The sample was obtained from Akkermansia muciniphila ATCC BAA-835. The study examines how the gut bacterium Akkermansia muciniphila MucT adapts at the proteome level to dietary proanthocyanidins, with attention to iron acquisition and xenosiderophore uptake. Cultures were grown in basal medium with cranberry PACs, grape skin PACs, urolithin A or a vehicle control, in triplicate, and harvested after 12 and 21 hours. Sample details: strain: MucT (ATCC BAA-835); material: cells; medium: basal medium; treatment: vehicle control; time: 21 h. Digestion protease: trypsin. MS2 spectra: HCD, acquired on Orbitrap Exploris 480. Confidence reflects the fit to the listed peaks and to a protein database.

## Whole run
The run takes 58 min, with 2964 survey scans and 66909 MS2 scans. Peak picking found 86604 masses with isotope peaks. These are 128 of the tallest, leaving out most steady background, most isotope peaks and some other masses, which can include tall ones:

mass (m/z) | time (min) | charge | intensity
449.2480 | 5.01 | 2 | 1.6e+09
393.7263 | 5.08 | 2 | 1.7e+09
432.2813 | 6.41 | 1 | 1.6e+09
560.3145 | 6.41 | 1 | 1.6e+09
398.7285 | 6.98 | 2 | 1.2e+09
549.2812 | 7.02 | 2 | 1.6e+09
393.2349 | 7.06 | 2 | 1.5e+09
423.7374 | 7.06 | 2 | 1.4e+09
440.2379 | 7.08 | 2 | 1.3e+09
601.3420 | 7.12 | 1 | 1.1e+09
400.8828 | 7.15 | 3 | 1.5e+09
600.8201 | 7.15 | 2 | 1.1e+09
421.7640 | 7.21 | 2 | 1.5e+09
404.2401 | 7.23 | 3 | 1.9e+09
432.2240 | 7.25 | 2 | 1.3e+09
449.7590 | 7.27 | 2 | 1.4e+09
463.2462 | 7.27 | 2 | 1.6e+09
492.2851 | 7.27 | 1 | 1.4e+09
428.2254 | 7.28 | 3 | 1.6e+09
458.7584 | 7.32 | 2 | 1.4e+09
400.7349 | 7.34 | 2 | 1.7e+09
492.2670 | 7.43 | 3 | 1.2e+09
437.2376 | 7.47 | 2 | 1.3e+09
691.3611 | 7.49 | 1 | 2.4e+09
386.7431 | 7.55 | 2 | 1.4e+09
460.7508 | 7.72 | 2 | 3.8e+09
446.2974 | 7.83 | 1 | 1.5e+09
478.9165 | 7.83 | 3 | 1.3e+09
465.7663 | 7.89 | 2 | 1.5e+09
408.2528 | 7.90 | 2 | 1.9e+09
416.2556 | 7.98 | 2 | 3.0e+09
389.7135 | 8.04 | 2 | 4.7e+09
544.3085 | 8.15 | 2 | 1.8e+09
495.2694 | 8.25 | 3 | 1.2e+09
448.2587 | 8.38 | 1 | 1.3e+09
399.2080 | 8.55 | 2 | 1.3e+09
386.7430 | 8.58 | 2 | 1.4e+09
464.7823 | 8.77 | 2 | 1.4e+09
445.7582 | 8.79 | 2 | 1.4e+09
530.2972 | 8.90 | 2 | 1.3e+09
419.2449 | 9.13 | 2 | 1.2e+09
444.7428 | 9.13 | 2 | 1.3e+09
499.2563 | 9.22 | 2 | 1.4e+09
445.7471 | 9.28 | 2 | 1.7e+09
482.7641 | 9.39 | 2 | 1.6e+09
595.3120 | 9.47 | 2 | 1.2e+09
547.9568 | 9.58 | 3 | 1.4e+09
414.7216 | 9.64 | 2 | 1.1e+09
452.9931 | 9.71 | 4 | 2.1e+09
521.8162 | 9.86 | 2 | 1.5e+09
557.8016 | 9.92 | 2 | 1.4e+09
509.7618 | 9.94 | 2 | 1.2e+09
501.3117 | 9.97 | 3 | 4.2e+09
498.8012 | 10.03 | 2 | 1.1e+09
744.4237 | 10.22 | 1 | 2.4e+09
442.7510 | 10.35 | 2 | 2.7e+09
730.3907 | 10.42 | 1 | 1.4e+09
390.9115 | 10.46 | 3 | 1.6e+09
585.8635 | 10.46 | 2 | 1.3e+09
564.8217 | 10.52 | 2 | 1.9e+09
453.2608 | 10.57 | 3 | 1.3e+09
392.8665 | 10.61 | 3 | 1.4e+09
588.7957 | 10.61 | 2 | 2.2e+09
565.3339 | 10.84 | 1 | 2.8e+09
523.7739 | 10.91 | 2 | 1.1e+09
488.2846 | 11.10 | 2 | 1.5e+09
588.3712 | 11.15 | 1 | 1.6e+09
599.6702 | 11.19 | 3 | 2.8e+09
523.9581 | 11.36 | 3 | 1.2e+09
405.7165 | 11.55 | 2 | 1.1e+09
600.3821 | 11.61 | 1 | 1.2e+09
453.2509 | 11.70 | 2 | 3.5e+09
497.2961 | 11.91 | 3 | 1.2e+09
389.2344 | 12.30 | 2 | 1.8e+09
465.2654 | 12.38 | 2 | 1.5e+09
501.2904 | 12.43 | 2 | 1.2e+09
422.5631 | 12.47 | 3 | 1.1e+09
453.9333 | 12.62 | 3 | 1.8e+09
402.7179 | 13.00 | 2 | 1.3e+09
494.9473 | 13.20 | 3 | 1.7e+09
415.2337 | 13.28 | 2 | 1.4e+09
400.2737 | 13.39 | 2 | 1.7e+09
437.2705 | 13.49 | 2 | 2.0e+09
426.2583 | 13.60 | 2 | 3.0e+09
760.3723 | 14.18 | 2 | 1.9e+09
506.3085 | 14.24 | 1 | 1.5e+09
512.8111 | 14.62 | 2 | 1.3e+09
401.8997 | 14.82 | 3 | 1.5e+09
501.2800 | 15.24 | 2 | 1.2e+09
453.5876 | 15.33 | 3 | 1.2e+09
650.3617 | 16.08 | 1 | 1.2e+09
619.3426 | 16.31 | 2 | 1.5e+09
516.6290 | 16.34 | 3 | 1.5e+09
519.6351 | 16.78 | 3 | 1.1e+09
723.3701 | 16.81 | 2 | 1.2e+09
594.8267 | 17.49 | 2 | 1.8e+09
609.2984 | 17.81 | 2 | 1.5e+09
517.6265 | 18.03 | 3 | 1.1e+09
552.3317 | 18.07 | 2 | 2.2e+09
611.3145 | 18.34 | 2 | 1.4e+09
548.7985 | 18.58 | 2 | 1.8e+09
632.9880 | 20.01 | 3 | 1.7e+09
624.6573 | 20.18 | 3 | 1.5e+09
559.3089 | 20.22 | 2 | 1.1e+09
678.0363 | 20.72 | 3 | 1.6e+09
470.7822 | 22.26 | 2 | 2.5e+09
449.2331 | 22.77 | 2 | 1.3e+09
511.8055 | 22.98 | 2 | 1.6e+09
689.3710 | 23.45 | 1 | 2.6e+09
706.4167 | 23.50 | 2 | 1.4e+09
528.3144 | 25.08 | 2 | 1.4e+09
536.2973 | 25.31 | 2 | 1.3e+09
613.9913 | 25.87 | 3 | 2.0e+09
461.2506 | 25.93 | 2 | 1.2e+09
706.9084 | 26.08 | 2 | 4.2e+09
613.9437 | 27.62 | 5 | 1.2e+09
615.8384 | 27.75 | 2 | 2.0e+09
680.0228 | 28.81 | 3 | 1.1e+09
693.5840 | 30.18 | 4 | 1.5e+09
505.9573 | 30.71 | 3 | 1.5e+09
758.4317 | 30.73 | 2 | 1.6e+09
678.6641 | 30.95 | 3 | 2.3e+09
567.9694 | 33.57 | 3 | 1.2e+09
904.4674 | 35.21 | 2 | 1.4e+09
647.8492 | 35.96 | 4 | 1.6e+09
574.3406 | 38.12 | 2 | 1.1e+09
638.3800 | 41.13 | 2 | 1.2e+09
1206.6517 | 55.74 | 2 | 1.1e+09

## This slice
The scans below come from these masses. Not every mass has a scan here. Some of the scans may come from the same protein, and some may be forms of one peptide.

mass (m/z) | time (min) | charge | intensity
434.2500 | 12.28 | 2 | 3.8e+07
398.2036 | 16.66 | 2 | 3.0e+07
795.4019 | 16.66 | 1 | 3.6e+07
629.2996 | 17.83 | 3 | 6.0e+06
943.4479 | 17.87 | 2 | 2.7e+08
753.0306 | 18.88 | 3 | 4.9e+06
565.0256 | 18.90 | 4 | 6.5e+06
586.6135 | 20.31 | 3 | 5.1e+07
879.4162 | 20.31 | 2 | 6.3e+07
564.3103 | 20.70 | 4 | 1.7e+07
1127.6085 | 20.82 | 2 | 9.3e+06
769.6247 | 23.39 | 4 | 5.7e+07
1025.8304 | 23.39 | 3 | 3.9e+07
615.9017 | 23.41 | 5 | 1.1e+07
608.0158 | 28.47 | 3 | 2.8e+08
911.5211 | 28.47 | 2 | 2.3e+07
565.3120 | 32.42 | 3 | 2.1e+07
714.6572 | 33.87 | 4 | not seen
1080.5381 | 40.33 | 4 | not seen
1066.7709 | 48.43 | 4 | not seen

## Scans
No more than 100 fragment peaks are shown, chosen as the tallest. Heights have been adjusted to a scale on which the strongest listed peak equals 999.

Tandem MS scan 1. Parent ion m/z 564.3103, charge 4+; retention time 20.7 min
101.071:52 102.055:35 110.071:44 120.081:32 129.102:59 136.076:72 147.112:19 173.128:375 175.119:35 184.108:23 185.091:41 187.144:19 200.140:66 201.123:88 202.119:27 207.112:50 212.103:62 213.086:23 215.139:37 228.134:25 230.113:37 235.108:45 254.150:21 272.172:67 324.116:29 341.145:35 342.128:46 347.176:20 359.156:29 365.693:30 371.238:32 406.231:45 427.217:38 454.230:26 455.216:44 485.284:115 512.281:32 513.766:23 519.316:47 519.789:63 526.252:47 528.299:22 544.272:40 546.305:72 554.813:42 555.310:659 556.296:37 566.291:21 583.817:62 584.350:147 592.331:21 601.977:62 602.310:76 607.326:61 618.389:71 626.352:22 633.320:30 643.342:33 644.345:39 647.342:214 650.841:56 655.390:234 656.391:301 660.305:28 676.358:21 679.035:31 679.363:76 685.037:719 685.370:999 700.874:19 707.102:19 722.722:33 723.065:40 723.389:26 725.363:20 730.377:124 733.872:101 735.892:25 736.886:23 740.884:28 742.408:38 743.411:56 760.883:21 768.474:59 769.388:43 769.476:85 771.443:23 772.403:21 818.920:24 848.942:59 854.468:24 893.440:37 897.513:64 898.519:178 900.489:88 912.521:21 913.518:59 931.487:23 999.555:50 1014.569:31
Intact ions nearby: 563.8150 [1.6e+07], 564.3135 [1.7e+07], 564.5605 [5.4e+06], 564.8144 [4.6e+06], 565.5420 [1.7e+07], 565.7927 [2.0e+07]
Top hit: RPVSRLDVDQQGDAVVITTGK
How sure: 90%
From: Glycoside hydrolase family 31 (Amuc_1008, B2UQU9)
Peak assignments: 733.87 b13^2, 618.39 y6, 519.79 b9^2, 583.82 b10^2, 129.10 y1-H2O, 101.07 imm. Q, 519.32 y5, 406.23 y4, 769.39 b14^2, 818.92 b15^2, 760.88 b14-NH3^2, 676.36 b12^2, 725.36 b13-NH3^2, 147.11 y1

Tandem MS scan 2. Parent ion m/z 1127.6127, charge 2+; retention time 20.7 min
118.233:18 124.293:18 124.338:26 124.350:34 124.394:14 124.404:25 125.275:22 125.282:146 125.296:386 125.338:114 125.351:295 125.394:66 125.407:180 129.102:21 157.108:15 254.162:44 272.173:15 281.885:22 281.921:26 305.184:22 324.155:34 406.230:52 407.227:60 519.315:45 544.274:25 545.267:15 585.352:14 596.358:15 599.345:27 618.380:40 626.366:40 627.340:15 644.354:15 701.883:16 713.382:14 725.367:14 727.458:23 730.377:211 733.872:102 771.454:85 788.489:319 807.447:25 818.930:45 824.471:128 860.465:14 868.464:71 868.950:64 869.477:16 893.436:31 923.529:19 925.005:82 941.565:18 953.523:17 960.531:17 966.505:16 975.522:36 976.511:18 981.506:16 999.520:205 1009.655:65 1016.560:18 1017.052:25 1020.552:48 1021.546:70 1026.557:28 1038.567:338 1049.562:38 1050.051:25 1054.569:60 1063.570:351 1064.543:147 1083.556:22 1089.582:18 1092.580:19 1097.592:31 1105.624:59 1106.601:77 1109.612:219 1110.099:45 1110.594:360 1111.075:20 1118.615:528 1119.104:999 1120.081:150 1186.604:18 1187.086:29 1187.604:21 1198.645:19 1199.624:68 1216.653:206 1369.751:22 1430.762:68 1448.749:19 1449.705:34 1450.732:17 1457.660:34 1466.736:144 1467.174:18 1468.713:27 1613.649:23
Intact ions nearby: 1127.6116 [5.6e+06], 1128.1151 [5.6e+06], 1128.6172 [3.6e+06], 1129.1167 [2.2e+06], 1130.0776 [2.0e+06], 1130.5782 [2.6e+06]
Same neutral mass as scan 1, in a different charge state and at about the same time. The peaks in common include that scan's b13^2, b15^2, y4, y5 and y6.
Top hit: RPVSRLDVDQQGDAVVITTGK
How sure: 99%
From: Glycoside hydrolase family 31 (Amuc_1008, B2UQU9)
Peak assignments: 1119.10 prec-NH3^2, 1118.62 prec-H2O^2, 1038.57 b9, 788.49 y8, 1216.65 y12, 1466.74 b13, 824.47 b7, 733.87 b13^2, 771.45 y8-NH3, 925.01 b17^2, 868.46 b16^2, 1021.55 b9-NH3, 1430.76 y14, 1199.62 y12-NH3, 1054.57 b20^2, 406.23 y4, 1020.55 b9-H2O, 818.93 b15^2, 519.32 y5, 254.16 b2, 618.38 y6, 1049.56 y20^2, 975.52 b18^2, 1449.71 b13-NH3, 807.45 b7-NH3, 1017.05 b19-H2O^2, 305.18 y3, 129.10 y1-H2O, 923.53 b8, 1198.65 y12-H2O, 1448.75 b13-H2O, 960.53 y10, 966.51 b18-H2O^2, 596.36 b5, 725.37 b13-NH3^2

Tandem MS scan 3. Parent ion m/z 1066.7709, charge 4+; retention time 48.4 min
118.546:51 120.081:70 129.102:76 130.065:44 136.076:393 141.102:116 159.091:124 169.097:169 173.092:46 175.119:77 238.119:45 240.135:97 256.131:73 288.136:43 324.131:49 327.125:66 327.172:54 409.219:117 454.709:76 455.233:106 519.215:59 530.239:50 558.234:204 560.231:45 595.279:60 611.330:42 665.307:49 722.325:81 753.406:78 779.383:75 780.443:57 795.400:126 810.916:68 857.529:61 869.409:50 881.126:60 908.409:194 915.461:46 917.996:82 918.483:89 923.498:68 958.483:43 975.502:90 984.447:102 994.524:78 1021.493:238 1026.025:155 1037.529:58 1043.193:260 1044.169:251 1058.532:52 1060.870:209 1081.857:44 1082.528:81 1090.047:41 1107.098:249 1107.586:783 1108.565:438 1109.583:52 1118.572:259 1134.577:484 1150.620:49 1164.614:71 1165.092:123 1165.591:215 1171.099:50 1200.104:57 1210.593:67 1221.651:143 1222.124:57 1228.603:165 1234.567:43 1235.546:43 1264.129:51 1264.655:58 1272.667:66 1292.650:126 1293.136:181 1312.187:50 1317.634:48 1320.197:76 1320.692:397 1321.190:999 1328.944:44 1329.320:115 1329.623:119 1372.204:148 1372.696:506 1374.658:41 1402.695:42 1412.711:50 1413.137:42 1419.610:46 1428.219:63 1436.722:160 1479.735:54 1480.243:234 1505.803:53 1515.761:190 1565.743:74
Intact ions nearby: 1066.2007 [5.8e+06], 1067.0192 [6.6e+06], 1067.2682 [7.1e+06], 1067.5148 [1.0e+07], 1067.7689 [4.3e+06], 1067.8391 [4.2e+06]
Top hit: AHDMPLGWLLPNDGYGAGYGQTDTLDGNIANLKSLADYAR
How sure: 99%
From: Glycoside hydrolase family 31 (Amuc_1008, B2UQU9)
Peak assignments: 1134.58 b10, 136.08 imm. Y, 1118.57 y21^2, 1044.17 y30^3, 1021.49 b9, 908.41 b8, 1228.60 y23^2, 1026.03 y19^2, 1221.65 y11, 1292.65 y25^2, 795.40 y7, 159.09 imm. W, 409.22 y3, 975.50 y18^2, 918.00 y17^2, 722.33 b7, 753.41 y14^2, 175.12 y1, 454.71 b8^2, 1565.74 y30^2, 810.92 y15^2, 923.50 y8, 595.28 y5, 1200.10 y22^2, 1505.80 y14, 1264.13 y24^2, 869.41 b16^2, 1150.62 y10, 324.13 b3, 665.31 b6, 1081.86 y31^3, 611.33 y11^2, 1402.70 y27^2, 1090.05 y20^2

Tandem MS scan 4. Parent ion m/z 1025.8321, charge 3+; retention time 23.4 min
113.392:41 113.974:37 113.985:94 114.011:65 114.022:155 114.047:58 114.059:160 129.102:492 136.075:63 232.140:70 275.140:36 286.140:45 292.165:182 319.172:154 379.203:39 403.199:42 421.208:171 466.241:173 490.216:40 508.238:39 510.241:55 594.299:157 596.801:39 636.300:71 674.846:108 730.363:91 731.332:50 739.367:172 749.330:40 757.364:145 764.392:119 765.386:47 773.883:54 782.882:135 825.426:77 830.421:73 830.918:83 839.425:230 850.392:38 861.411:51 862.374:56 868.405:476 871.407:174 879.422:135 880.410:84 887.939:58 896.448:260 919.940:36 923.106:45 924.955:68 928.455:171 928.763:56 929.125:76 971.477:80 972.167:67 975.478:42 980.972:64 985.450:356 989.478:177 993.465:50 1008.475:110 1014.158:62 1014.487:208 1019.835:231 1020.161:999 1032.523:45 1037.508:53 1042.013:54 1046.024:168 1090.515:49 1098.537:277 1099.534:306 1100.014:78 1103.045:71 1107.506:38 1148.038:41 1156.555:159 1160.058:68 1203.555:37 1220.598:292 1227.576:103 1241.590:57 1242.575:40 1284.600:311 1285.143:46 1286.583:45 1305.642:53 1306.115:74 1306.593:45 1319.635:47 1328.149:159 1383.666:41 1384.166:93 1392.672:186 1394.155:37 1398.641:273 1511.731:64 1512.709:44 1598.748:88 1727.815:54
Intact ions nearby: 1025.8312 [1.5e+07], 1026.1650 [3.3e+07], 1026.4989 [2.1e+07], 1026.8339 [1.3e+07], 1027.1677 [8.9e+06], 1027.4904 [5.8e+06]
Top hit: YKESQKDNGGIKESLNGELNNYQFSGR
How sure: 99%
From: Glycoside hydrolase family 31 (Amuc_1008, B2UQU9)
Peak assignments: 1020.16 prec-NH3^3, 985.45 y8, 1284.60 y11, 1099.53 y9+i, 1220.60 b11, 1098.54 y9, 1398.64 y12, 896.45 b16^2, 1019.84 prec-H2O^3, 839.43 b15^2, 1392.67 y25^2, 292.17 b2, 989.48 b18^2, 871.41 y7, 466.24 y4, 739.37 b13^2, 928.46 y16^2, 421.21 b3, 1046.02 b19^2, 1328.15 y24^2, 1156.56 y21^2, 594.30 y5, 319.17 y3, 757.36 y6, 879.42 b7, 782.88 b14^2, 764.39 b6, 674.85 b12^2, 1227.58 y10, 1384.17 y25-H2O^2+i, 730.36 b13-H2O^2, 1598.75 y14, 830.92 b15-NH3^2, 971.48 y26^3, 830.42 b15-H2O^2, 1103.05 b20^2, 636.30 b5, 232.14 y2, 924.96 b17^2, 1160.06 b21^2, 1511.73 y13, 980.97 b18-NH3^2, 136.08 imm. Y, 887.94 b16-NH3^2, 1241.59 b22^2, 1042.01 y19^2, 1727.82 y15, 773.88 b14-H2O^2, 1037.51 b19-NH3^2, 861.41 b7-H2O, 993.47 b8, 1090.52 y20-NH3^2, 1319.64 y24-NH3^2, 403.20 b3-H2O, 1148.04 y21-NH3^2, 1383.67 y25-H2O^2, 508.24 b4, 1107.51 b10, 1203.56 b11-NH3, 275.14 b2-NH3, 919.94 y16-NH3^2

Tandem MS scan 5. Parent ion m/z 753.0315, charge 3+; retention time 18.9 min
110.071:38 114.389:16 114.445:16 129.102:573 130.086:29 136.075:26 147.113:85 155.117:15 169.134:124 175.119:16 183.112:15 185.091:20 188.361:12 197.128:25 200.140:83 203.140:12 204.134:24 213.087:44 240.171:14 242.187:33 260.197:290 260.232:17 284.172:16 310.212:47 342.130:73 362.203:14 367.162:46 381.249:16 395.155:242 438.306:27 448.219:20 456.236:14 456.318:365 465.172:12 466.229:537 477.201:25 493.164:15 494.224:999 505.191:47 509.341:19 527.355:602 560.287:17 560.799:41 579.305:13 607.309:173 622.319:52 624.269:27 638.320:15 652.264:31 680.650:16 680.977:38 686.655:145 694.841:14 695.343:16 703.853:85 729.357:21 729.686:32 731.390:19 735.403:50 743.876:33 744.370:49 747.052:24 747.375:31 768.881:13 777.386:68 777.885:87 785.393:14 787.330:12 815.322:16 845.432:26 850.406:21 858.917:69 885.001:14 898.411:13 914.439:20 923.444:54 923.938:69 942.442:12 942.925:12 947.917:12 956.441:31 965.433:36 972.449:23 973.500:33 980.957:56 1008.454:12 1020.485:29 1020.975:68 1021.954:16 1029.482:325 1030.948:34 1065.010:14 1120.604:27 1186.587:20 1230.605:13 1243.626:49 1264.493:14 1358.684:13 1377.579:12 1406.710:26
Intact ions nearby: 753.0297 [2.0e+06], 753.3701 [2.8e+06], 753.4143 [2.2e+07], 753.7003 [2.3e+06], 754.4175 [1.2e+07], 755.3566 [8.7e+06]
Top hit: AKPDEYFYGGGVQNGRFSHK
How sure: 99%
From: Glycoside hydrolase family 31 (Amuc_1008, B2UQU9)
Peak assignments: 129.10 y1-H2O, 1029.48 y18^2, 686.66 y18^3, 777.89 y14^2+i, 147.11 y1, 703.85 y13^2, 200.14 b2, 923.94 y16^2+i, 858.92 y15^2, 1020.98 y18-NH3^2, 777.39 y14^2, 980.96 y17^2, 923.44 y16^2, 622.32 y12^2, 1243.63 y12, 110.07 imm. H, 973.50 y8, 729.69 y19^3+i, 1020.49 y18-H2O^2, 130.09 y1-NH3, 1406.71 y13, 136.08 imm. Y, 845.43 y7, 972.45 y17-NH3^2, 729.36 y19^3, 850.41 y15-NH3^2, 914.44 y16-H2O^2, 731.39 y6, 284.17 y2, 695.34 y13-NH3^2, 183.11 b2-NH3, 694.84 y13-H2O^2, 768.88 y14-NH3^2

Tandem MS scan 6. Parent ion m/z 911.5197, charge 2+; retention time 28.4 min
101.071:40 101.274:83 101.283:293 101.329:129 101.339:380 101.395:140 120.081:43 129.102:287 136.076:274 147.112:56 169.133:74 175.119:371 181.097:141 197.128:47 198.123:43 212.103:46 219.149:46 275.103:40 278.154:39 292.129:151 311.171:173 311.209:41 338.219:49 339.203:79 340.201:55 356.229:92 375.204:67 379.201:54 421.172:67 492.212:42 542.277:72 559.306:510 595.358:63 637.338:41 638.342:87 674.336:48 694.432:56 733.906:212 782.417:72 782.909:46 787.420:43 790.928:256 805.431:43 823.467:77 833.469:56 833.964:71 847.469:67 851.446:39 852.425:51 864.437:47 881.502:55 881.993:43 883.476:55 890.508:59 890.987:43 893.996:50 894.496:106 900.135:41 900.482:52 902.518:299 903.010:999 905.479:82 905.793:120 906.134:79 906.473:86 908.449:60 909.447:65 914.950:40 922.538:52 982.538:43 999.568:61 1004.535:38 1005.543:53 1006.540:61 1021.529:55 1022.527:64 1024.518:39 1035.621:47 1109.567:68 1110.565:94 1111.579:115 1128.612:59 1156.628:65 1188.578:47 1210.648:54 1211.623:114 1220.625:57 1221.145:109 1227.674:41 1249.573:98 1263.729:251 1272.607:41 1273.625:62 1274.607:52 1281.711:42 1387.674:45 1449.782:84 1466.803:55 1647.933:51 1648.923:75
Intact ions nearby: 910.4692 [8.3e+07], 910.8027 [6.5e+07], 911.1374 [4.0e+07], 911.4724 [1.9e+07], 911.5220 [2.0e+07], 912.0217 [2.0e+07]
Top hit: KINPAAVEVLLDNNRR
How sure: 99%
From: Glycoside hydrolase family 31 (Amuc_1008, B2UQU9)
Peak assignments: 903.01 prec-NH3^2, 559.31 y4, 175.12 y1, 902.52 prec-H2O^2, 790.93 y14^2, 1263.73 b12, 733.91 y13^2, 1111.58 y9-NH3, 356.23 b3, 1449.78 y13-NH3, 339.20 b3-NH3, 823.47 b8, 1648.92 b15+i, 542.28 y4-NH3, 782.42 y14-NH3^2, 847.47 y15^2, 595.36 b6, 999.57 y8, 1128.61 y9, 694.43 b7, 1466.80 y13, 883.48 y7-NH3, 1210.65 y10-NH3, 922.54 b9, 1647.93 b15, 338.22 b3-H2O, 674.34 y5, 1035.62 b10, 212.10 int NP, 787.42 y6, 982.54 y8-NH3, 1227.67 y10
Looks chimeric with: YQEAAKLVTPNKNYSITEAVETMK (3+, m/z 910.13): 147.11 y1, 278.15 y2, 292.13 b2, 379.20 y3, 421.17 b3, 492.21 b4, 1004.54 b9, 1021.53 y9

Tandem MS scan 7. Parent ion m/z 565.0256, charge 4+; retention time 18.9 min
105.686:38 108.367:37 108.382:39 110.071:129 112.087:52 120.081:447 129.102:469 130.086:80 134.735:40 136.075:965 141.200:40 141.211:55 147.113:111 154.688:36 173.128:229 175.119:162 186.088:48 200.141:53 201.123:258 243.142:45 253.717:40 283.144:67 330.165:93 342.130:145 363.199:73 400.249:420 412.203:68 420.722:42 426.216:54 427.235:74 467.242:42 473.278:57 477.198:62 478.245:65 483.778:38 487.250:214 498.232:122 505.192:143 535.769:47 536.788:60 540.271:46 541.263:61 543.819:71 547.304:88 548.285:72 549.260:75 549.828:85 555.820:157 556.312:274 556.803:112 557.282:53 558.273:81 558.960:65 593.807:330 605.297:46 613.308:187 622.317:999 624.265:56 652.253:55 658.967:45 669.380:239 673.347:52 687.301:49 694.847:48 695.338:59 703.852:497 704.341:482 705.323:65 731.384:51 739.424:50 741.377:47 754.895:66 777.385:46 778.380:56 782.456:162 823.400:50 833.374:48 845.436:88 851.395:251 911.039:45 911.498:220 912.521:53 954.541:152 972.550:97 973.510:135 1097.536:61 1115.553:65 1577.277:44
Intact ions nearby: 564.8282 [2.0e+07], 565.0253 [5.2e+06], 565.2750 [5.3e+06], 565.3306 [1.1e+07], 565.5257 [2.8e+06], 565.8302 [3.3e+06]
The same neutral mass as scan 5, in a different charge state and at about the same time. The peaks in common include scan 5's b2, y1, y6, y7, y8, y12^2, y13^2 and y14^2.
Top hit: AKPDEYFYGGGVQNGRFSHK
How sure: 99%
From: Glycoside hydrolase family 31 (Amuc_1008, B2UQU9)
Peak assignments: 622.32 y12^2, 136.08 imm. Y, 703.85 y13^2, 704.34 b19^3, 129.10 y1-H2O, 120.08 imm. F, 593.81 y11^2, 851.40 b7, 487.25 y8^2, 613.31 y12-H2O^2, 342.13 int PDE, 505.19 int PDEY, 973.51 y8, 110.07 imm. H, 147.11 y1, 845.44 y7, 130.09 y1-NH3, 478.25 y8-H2O^2, 541.26 b5, 536.79 y9^2, 695.34 y13-NH3^2, 200.14 b2, 112.09 imm. R-NH3, 731.38 y6, 823.40 a7, 687.30 b6-NH3, 833.37 b7-H2O, 694.85 y13-H2O^2, 777.39 y14^2

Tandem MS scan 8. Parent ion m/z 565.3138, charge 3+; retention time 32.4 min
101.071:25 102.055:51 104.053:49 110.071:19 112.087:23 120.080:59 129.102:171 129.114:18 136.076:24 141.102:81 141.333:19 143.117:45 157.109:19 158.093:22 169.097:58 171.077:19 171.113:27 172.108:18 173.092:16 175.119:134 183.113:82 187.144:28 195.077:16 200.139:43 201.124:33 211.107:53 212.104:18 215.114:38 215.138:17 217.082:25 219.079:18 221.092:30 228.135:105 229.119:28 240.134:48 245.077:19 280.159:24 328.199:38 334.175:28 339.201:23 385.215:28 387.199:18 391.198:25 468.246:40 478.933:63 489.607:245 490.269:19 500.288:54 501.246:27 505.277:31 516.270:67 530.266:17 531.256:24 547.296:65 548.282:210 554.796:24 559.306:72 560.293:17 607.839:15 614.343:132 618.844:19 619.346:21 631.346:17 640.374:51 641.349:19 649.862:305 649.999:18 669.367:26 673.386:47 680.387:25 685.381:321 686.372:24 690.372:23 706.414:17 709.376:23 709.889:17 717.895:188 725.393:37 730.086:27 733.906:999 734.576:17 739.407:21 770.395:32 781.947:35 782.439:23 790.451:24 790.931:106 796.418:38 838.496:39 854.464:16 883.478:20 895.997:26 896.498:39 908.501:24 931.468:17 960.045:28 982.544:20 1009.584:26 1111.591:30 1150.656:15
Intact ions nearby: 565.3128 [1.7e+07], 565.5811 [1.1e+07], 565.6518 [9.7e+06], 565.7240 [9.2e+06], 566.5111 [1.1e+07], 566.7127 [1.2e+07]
Relative to scan 6, the neutral mass is about 128.11 Da lighter. Recurring here: that scan's y1, y4, y13^2 and y14^2.
Top hit: INPAAVEVLLDNNRR
How sure: 90%
From: Glycoside hydrolase family 31 (Amuc_1008, B2UQU9)
Peak assignments: 733.91 y13^2, 685.38 y12^2, 649.86 y11^2, 489.61 y13^3, 175.12 y1, 614.34 y10^2, 790.93 y14^2, 228.14 b2, 141.10 int PA-CO, 559.31 y4, 169.10 int PA, 500.29 y8^2, 211.11 b2-NH3, 102.06 imm. E, 240.13 int PAA, 143.12 int AV-CO, 200.14 a2, 468.25 int PAAVE, 725.39 y13-NH3^2, 201.12 int VE-CO, 770.40 y6-NH3, 1111.59 y9-NH3, 229.12 int VE, 171.11 int AV, 280.16 y4^2, 339.20 int PAAV, 112.09 imm. R-NH3, 158.09 y1-NH3, 982.54 y8-NH3, 883.48 y7-NH3, 157.11 y1-H2O, 641.35 y11-NH3^2, 212.10 int NP, 129.11 imm. R

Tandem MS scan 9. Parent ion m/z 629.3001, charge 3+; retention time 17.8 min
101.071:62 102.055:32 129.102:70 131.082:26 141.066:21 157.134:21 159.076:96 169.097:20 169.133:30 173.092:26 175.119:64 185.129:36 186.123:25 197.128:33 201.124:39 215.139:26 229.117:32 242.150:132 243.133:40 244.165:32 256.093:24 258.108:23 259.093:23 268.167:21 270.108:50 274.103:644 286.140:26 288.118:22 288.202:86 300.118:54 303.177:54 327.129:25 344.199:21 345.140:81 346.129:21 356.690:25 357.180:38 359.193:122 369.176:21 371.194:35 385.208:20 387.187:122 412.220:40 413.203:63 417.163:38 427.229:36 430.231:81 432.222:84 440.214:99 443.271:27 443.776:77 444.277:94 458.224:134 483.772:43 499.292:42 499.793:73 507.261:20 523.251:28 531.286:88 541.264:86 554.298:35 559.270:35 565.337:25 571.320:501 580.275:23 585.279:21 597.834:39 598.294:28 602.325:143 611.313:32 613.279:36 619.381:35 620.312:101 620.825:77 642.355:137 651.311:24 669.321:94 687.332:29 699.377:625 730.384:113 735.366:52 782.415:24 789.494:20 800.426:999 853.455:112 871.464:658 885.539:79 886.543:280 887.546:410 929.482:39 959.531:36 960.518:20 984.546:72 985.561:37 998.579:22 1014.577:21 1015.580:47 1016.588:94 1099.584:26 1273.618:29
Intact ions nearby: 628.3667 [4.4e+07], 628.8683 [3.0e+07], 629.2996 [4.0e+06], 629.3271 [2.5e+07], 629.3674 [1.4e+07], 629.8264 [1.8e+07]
Top hit: ASEEPVSEQQAQAVEGAR
How sure: 90%
From: Glycoside hydrolase family 31 (Amuc_1008, B2UQU9)
Peak assignments: 602.33 y6, 730.38 y7, 159.08 b2, 531.29 y5, 432.22 y4, 175.12 y1, 101.07 imm. Q, 303.18 y3, 735.37 y14^2, 270.11 b3-H2O, 929.48 y9, 417.16 b4, 357.18 y7-NH3^2, 613.28 b6, 102.06 imm. E, 1273.62 y12, 131.08 a2, 356.69 y7-H2O^2, 288.12 b3, 585.28 y11-NH3^2, 141.07 b2-H2O

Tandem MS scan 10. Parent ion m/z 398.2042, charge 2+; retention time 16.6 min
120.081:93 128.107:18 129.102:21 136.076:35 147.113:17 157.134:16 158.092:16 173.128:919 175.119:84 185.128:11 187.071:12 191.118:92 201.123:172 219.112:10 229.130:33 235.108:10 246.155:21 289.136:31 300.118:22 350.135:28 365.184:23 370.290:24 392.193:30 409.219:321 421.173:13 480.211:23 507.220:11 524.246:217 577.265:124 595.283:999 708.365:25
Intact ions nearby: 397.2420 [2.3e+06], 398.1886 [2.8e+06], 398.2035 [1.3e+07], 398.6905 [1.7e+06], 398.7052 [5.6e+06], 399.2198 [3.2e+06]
Against scan 3, this peptide measures about 3468.66 Da lighter. The peaks in common include that scan's y1, y3 and y5.
Top hit: SLADYAR
How sure: 99%
From: Glycoside hydrolase family 31 (Amuc_1008, B2UQU9)
Peak assignments: 595.28 y5, 173.13 a2, 409.22 y3, 524.25 y4, 201.12 b2, 175.12 y1, 136.08 imm. Y, 229.13 y2-NH3, 392.19 y3-NH3, 350.14 int ADY, 708.37 y6, 246.16 y2, 157.13 int LA-CO, 158.09 y1-NH3, 421.17 int ADYA, 187.07 int AD, 507.22 y4-NH3, 185.13 int LA, 235.11 int YA

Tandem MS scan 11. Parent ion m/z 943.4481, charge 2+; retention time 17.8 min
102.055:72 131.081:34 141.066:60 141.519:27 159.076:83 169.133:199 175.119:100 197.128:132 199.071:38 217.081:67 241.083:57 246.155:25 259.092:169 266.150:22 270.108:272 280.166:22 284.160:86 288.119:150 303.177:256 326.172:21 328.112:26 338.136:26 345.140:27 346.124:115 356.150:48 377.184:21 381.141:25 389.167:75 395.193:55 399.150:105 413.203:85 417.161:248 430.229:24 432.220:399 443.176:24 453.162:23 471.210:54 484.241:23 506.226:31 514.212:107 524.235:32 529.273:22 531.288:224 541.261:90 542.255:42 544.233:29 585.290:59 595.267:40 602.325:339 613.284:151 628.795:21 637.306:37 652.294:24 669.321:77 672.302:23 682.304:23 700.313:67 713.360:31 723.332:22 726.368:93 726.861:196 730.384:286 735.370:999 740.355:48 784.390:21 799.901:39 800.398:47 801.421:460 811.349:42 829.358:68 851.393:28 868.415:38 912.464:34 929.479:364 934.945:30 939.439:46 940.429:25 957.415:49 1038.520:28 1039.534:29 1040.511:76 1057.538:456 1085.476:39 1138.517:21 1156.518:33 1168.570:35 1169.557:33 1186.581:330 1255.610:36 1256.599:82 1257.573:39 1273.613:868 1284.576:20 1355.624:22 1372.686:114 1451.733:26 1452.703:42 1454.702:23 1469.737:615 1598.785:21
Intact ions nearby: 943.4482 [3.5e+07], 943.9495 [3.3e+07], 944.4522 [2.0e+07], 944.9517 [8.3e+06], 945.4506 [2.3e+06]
The same neutral mass as scan 9, at another charge and at about the same time. The peaks in common include scan 9's y3, y4, y5, y6, y7, y9, y12 and y14^2.
Top hit: ASEEPVSEQQAQAVEGAR
How sure: 99%
From: Glycoside hydrolase family 31 (Amuc_1008, B2UQU9)
Peak assignments: 735.37 y14^2, 1273.61 y12, 1469.74 y14, 801.42 y8, 1057.54 y10, 432.22 y4, 929.48 y9, 602.33 y6, 1186.58 y11, 730.38 y7, 270.11 b3-H2O, 303.18 y3, 417.16 b4, 531.29 y5, 169.13 int PV-CO, 726.86 y14-NH3^2, 259.09 int EE, 613.28 b6, 288.12 b3, 197.13 int PV, 346.12 int SEE, 1372.69 y13, 514.21 b5, 399.15 b4-H2O, 175.12 y1, 726.37 y14-H2O^2, 541.26 int PVSEQ, 284.16 int PVS, 413.20 int EPVS, 159.08 b2, 669.32 int PVSEQQ, 1040.51 y10-NH3, 389.17 a4, 102.06 imm. E, 829.36 b8, 217.08 int SE, 700.31 b7, 141.07 b2-H2O, 585.29 a6, 241.08 int EE-H2O, 957.42 b9, 1452.70 y14-NH3, 811.35 b8-H2O, 595.27 b6-H2O, 1085.48 b10, 199.07 int SE-H2O, 637.31 y12^2, 1255.61 y12-H2O, 1168.57 y11-H2O, 131.08 a2, 1156.52 b11, 1169.56 y11-NH3, 713.36 y7-NH3, 1039.53 y10-H2O, 345.14 int SEQ, 328.11 int SEE-H2O, 1451.73 y14-H2O, 246.16 y2, 443.18 int SEEP, 682.30 b7-H2O, 529.27 y10^2, 266.15 int PVS-H2O, 326.17 int EPV, 784.39 y8-NH3, 1598.79 y15, 628.80 y12-NH3^2, 1284.58 b12

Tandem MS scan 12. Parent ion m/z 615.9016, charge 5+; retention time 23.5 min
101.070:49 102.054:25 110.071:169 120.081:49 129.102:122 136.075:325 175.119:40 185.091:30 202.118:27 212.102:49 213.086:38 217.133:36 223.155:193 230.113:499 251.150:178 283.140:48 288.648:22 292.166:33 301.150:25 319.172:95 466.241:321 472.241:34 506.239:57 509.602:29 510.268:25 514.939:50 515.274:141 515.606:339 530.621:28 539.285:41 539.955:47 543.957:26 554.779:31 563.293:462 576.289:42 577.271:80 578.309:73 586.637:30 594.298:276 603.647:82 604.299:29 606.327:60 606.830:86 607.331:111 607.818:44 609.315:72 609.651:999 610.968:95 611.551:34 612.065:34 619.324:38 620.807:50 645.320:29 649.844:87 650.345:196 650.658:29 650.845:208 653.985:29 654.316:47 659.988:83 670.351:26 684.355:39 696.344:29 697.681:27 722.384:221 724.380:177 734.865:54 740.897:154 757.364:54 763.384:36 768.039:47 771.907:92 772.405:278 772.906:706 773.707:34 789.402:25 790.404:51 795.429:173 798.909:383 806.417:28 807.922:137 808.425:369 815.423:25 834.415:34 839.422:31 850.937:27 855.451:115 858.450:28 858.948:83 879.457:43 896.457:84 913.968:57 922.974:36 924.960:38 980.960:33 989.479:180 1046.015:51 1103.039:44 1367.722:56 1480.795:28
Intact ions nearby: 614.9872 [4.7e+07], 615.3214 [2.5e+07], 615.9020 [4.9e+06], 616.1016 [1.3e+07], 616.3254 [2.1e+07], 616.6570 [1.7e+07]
The same neutral mass as scan 4, at another charge and at about the same time. The peaks in common include scan 4's b17^2, b18^2, b19^2, b20^2, y3, y4, y5 and y6.
Top hit: YKESQKDNGGIKESLNGELNNYQFSGR
How sure: 90%
From: Glycoside hydrolase family 31 (Amuc_1008, B2UQU9)
Peak assignments: 136.08 imm. Y, 466.24 y4, 594.30 y5, 989.48 b18^2, 319.17 y3, 896.46 b16^2, 659.99 b18^3, 577.27 y5-NH3, 757.36 y6, 1046.02 b19^2, 120.08 imm. F, 101.07 imm. Q, 1103.04 b20^2, 576.29 y5-H2O, 175.12 y1, 924.96 b17^2, 773.71 b21^3, 980.96 b18-NH3^2, 292.17 b2, 839.42 b15^2, 697.68 b19^3, 102.05 imm. E, 288.65 y5-H2O^2

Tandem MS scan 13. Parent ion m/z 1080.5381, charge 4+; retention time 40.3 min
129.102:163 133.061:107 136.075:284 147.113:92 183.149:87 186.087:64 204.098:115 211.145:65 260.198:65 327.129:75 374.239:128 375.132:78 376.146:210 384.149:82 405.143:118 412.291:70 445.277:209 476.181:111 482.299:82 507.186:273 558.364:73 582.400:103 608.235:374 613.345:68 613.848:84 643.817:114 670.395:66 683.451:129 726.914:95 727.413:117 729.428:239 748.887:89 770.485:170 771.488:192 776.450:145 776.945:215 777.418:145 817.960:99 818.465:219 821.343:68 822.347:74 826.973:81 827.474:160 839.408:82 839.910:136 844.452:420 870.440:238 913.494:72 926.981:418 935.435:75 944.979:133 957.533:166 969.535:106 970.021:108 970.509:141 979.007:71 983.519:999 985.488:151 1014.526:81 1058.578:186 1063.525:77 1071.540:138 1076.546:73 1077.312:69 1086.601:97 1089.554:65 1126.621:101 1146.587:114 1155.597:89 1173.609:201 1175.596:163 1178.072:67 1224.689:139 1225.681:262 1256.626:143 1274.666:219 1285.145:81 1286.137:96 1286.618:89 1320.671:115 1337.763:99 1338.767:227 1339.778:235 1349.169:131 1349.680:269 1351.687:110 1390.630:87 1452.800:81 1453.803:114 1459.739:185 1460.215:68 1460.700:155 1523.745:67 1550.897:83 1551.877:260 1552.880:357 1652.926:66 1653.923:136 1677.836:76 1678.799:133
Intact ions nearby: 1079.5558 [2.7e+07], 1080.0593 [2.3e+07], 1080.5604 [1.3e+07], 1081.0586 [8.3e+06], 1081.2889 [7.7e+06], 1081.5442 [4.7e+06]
Top hit: AVVDRYKAHDMPLGWLLPNDGYGAGYGQTDTLDGNIANLK
How sure: 99%
From: Glycoside hydrolase family 31 (Amuc_1008, B2UQU9)
Peak assignments: 983.52 b17^2, 844.45 y8, 926.98 b16^2, 136.08 imm. Y, 1349.68 b25^2+i, 729.43 y7, 870.44 b15^2, 1274.67 y12, 445.28 y4, 1173.61 y11, 1058.58 y10, 1459.74 y14, 957.53 y9, 129.10 y1-H2O, 1256.63 b22^2, 1349.17 b25^2, 374.24 y3, 1320.67 b24^2, 1146.59 b20^2, 643.82 b11^2, 147.11 y1, 1155.60 b10, 1286.62 b11, 748.89 b13^2, 384.15 int PNDG, 1285.15 b23^2, 327.13 int PND, 558.36 y5, 1460.22 y28-NH3^2, 260.20 y2, 186.09 int GAG
Looks chimeric with: KVLAGLTSPEEVLNVTMGDAN (2+, m/z 1079.55): 133.06 y1, 204.10 y2, 376.15 y4, 412.29 b4, 507.19 y5, 582.40 b6, 608.24 y6, 683.45 b7, 821.34 y8, 1224.69 b12, 1337.76 b13

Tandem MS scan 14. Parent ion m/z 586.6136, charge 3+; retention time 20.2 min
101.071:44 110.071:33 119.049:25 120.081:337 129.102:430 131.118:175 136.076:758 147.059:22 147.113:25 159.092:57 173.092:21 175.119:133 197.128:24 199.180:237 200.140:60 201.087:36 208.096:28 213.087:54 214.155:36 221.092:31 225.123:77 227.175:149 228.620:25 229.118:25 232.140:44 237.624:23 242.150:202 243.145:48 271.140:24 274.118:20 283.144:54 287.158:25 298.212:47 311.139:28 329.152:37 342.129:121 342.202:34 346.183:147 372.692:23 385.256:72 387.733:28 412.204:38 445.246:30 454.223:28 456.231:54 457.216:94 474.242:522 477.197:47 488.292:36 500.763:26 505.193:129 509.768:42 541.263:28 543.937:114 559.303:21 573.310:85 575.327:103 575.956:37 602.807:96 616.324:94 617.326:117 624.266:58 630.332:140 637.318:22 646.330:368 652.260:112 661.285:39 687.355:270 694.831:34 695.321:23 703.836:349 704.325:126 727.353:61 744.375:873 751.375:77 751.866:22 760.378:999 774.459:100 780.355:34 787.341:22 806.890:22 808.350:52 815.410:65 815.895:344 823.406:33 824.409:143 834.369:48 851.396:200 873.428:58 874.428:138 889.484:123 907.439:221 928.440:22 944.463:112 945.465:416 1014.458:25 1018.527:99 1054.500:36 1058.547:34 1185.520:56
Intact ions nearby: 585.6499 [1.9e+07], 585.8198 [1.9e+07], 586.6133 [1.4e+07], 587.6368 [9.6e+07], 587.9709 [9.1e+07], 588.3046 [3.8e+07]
Against scan 5, the neutral mass is about 499.25 Da lighter. Shared peaks include that scan's b2. Shifted by that mass, divided by the ion's charge: scan 5's y6 to 232.14 (y2 here), y7 to 346.18 (y3 here), y8 to 474.24 (y4 here), y12 to 744.38 (y8 here), y12^2 to 372.69 (y8^2 here).
Top hit: AKPDEYFYGGGVQNGR
How sure: 99%
From: Glycoside hydrolase family 31 (Amuc_1008, B2UQU9)
Peak assignments: 744.38 y8, 136.08 imm. Y, 474.24 y4, 120.08 imm. F, 687.36 y7, 907.44 y9, 851.40 b7, 346.18 y3, 630.33 y6, 175.12 y1, 505.19 int PDEY, 704.33 b6, 342.13 int PDE, 652.26 int PDEYF, 457.22 y4-NH3, 573.31 y5, 727.35 y8-NH3, 200.14 b2, 1185.52 b11, 456.23 y4-H2O, 834.37 b7-NH3, 232.14 y2, 101.07 imm. Q, 1054.50 y10, 541.26 b5, 454.22 y9^2, 287.16 y5^2, 1014.46 b8, 271.14 int GGGV, 372.69 y8^2, 237.62 y4^2

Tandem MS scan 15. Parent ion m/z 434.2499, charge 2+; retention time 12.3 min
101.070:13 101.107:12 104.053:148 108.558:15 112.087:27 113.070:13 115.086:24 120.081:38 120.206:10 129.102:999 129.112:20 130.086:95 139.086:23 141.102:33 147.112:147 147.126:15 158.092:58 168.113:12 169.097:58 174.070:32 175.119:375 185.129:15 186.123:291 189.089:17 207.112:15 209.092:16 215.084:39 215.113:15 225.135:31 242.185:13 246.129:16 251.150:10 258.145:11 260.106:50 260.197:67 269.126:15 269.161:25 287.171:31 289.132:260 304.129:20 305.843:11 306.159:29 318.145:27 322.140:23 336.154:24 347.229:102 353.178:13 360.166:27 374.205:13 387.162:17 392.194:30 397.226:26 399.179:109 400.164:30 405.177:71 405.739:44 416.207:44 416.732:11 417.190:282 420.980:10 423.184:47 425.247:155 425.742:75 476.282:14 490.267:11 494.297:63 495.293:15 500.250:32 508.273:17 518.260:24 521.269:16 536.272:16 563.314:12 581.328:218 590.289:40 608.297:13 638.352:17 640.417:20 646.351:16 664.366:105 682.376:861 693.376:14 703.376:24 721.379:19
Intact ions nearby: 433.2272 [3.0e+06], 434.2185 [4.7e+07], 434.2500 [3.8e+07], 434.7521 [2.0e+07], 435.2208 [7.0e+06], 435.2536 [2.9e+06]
Top hit: GKTSFSLK
How sure: 99%
From: Glycoside hydrolase family 31 (Amuc_1008, B2UQU9)
Peak assignments: 129.10 y1-H2O, 682.38 y6, 186.12 b2, 581.33 y5, 425.25 prec-H2O^2, 147.11 y1, 664.37 y6-H2O, 347.23 y3, 130.09 y1-NH3, 260.20 y2, 494.30 y4, 169.10 b2-NH3, 423.18 int TSFS, 405.74 y7^2, 590.29 b6-H2O, 120.08 imm. F, 287.17 b3, 318.15 int TSF-H2O, 397.23 y7-NH3^2, 269.16 b3-H2O, 703.38 b7-H2O, 336.15 int TSF, 322.14 int SFS, 304.13 int SFS-H2O, 189.09 int TS, 521.27 b5, 476.28 y4-H2O, 242.19 y2-H2O, 608.30 b6, 374.21 b4, 563.31 y5-H2O, 101.11 imm. K, 168.11 b2-H2O

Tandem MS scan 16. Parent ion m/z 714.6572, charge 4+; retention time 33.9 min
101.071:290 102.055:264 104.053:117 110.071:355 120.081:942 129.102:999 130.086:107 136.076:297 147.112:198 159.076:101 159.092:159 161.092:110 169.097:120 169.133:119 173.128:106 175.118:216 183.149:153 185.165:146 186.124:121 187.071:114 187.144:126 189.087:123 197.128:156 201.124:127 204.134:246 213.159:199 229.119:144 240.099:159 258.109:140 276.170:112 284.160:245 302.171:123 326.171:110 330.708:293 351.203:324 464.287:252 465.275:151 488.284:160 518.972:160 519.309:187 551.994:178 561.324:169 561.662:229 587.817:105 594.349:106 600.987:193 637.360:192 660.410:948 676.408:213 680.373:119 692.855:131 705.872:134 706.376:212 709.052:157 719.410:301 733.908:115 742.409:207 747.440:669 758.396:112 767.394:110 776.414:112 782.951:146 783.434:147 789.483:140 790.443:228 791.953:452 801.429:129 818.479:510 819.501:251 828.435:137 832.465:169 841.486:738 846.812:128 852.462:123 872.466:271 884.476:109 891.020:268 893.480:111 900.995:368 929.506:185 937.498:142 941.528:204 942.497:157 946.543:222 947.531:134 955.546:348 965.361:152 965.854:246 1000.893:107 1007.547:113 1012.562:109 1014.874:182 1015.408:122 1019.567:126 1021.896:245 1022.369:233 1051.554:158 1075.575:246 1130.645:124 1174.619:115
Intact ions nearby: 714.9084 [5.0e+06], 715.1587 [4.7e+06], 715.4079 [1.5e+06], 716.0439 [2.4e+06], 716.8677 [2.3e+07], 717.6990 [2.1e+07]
Top hit: TSLFKVINLKDHSVVVEQASPVLFGK
How sure: 99%
From: Glycoside hydrolase family 31 (Amuc_1008, B2UQU9)
Peak assignments: 129.10 y1-H2O, 660.41 y6, 120.08 imm. F, 841.49 b15^2, 747.44 y7, 818.48 y8, 791.95 b14^2, 110.07 imm. H, 955.55 b17^2, 351.20 y3, 330.71 y6^2, 101.07 imm. Q, 891.02 b16^2, 102.06 imm. E, 464.29 y4, 204.13 y2, 1075.58 y10, 284.16 b3-H2O, 561.66 b15^3+i, 946.54 y9, 676.41 b6, 742.41 b13^2, 213.16 int VI, 147.11 y1, 637.36 y12^2, 929.51 y9-NH3, 561.32 b15^3, 240.10 int EQ-H2O, 197.13 int PV, 783.43 b14-NH3^2, 185.17 int VI-CO, 782.95 b14-H2O^2, 229.12 int VE, 789.48 b7, 258.11 int EQ, 201.12 int SL, 1019.57 b18^2, 189.09 b2, 302.17 b3, 186.12 y2-H2O, 169.13 int PV-CO, 733.91 b13-NH3^2, 276.17 int FK, 161.09 a2, 130.09 y1-NH3, 173.13 int SL-CO, 594.35 b16^3, 159.08 int AS

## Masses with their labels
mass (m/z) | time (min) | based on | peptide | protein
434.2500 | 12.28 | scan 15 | GKTSFSLK | Glycoside hydrolase family 31 (B2UQU9)
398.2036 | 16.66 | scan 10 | SLADYAR | Glycoside hydrolase family 31 (B2UQU9)
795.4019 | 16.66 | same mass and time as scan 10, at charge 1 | SLADYAR | Glycoside hydrolase family 31 (B2UQU9)
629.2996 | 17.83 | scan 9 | ASEEPVSEQQAQAVEGAR | Glycoside hydrolase family 31 (B2UQU9)
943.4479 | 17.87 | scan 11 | ASEEPVSEQQAQAVEGAR | Glycoside hydrolase family 31 (B2UQU9)
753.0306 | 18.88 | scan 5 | AKPDEYFYGGGVQNGRFSHK | Glycoside hydrolase family 31 (B2UQU9)
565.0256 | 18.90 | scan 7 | AKPDEYFYGGGVQNGRFSHK | Glycoside hydrolase family 31 (B2UQU9)
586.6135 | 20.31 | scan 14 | AKPDEYFYGGGVQNGR | Glycoside hydrolase family 31 (B2UQU9)
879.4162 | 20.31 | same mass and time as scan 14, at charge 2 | AKPDEYFYGGGVQNGR | Glycoside hydrolase family 31 (B2UQU9)
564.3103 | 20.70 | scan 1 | RPVSRLDVDQQGDAVVITTGK | Glycoside hydrolase family 31 (B2UQU9)
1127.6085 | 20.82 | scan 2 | RPVSRLDVDQQGDAVVITTGK | Glycoside hydrolase family 31 (B2UQU9)
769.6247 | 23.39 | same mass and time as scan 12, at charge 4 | YKESQKDNGGIKESLNGELNNYQFSGR | Glycoside hydrolase family 31 (B2UQU9)
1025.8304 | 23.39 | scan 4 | YKESQKDNGGIKESLNGELNNYQFSGR | Glycoside hydrolase family 31 (B2UQU9)
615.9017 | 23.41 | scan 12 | YKESQKDNGGIKESLNGELNNYQFSGR | Glycoside hydrolase family 31 (B2UQU9)
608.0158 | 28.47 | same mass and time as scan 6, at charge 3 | KINPAAVEVLLDNNRR | Glycoside hydrolase family 31 (B2UQU9)
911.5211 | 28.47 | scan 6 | KINPAAVEVLLDNNRR | Glycoside hydrolase family 31 (B2UQU9)
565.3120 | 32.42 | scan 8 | INPAAVEVLLDNNRR | Glycoside hydrolase family 31 (B2UQU9)
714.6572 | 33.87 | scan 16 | TSLFKVINLKDHSVVVEQASPVLFGK | Glycoside hydrolase family 31 (B2UQU9)
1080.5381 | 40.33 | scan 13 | AVVDRYKAHDMPLGWLLPNDGYGAGYGQTDTLDGNIANLK | Glycoside hydrolase family 31 (B2UQU9)
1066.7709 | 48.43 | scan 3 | AHDMPLGWLLPNDGYGAGYGQTDTLDGNIANLKSLADYAR | Glycoside hydrolase family 31 (B2UQU9)

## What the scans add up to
- Scans 1, 2, 3, 4, 5, 6, 7, 8, 9, 10, 11, 12, 13, 14, 15 and 16: 12 peptides of Glycoside hydrolase family 31 (Amuc_1008, B2UQU9). These scans cover residues 31-64, 104-124, 133-186 and 307-380 of its 1311 residues.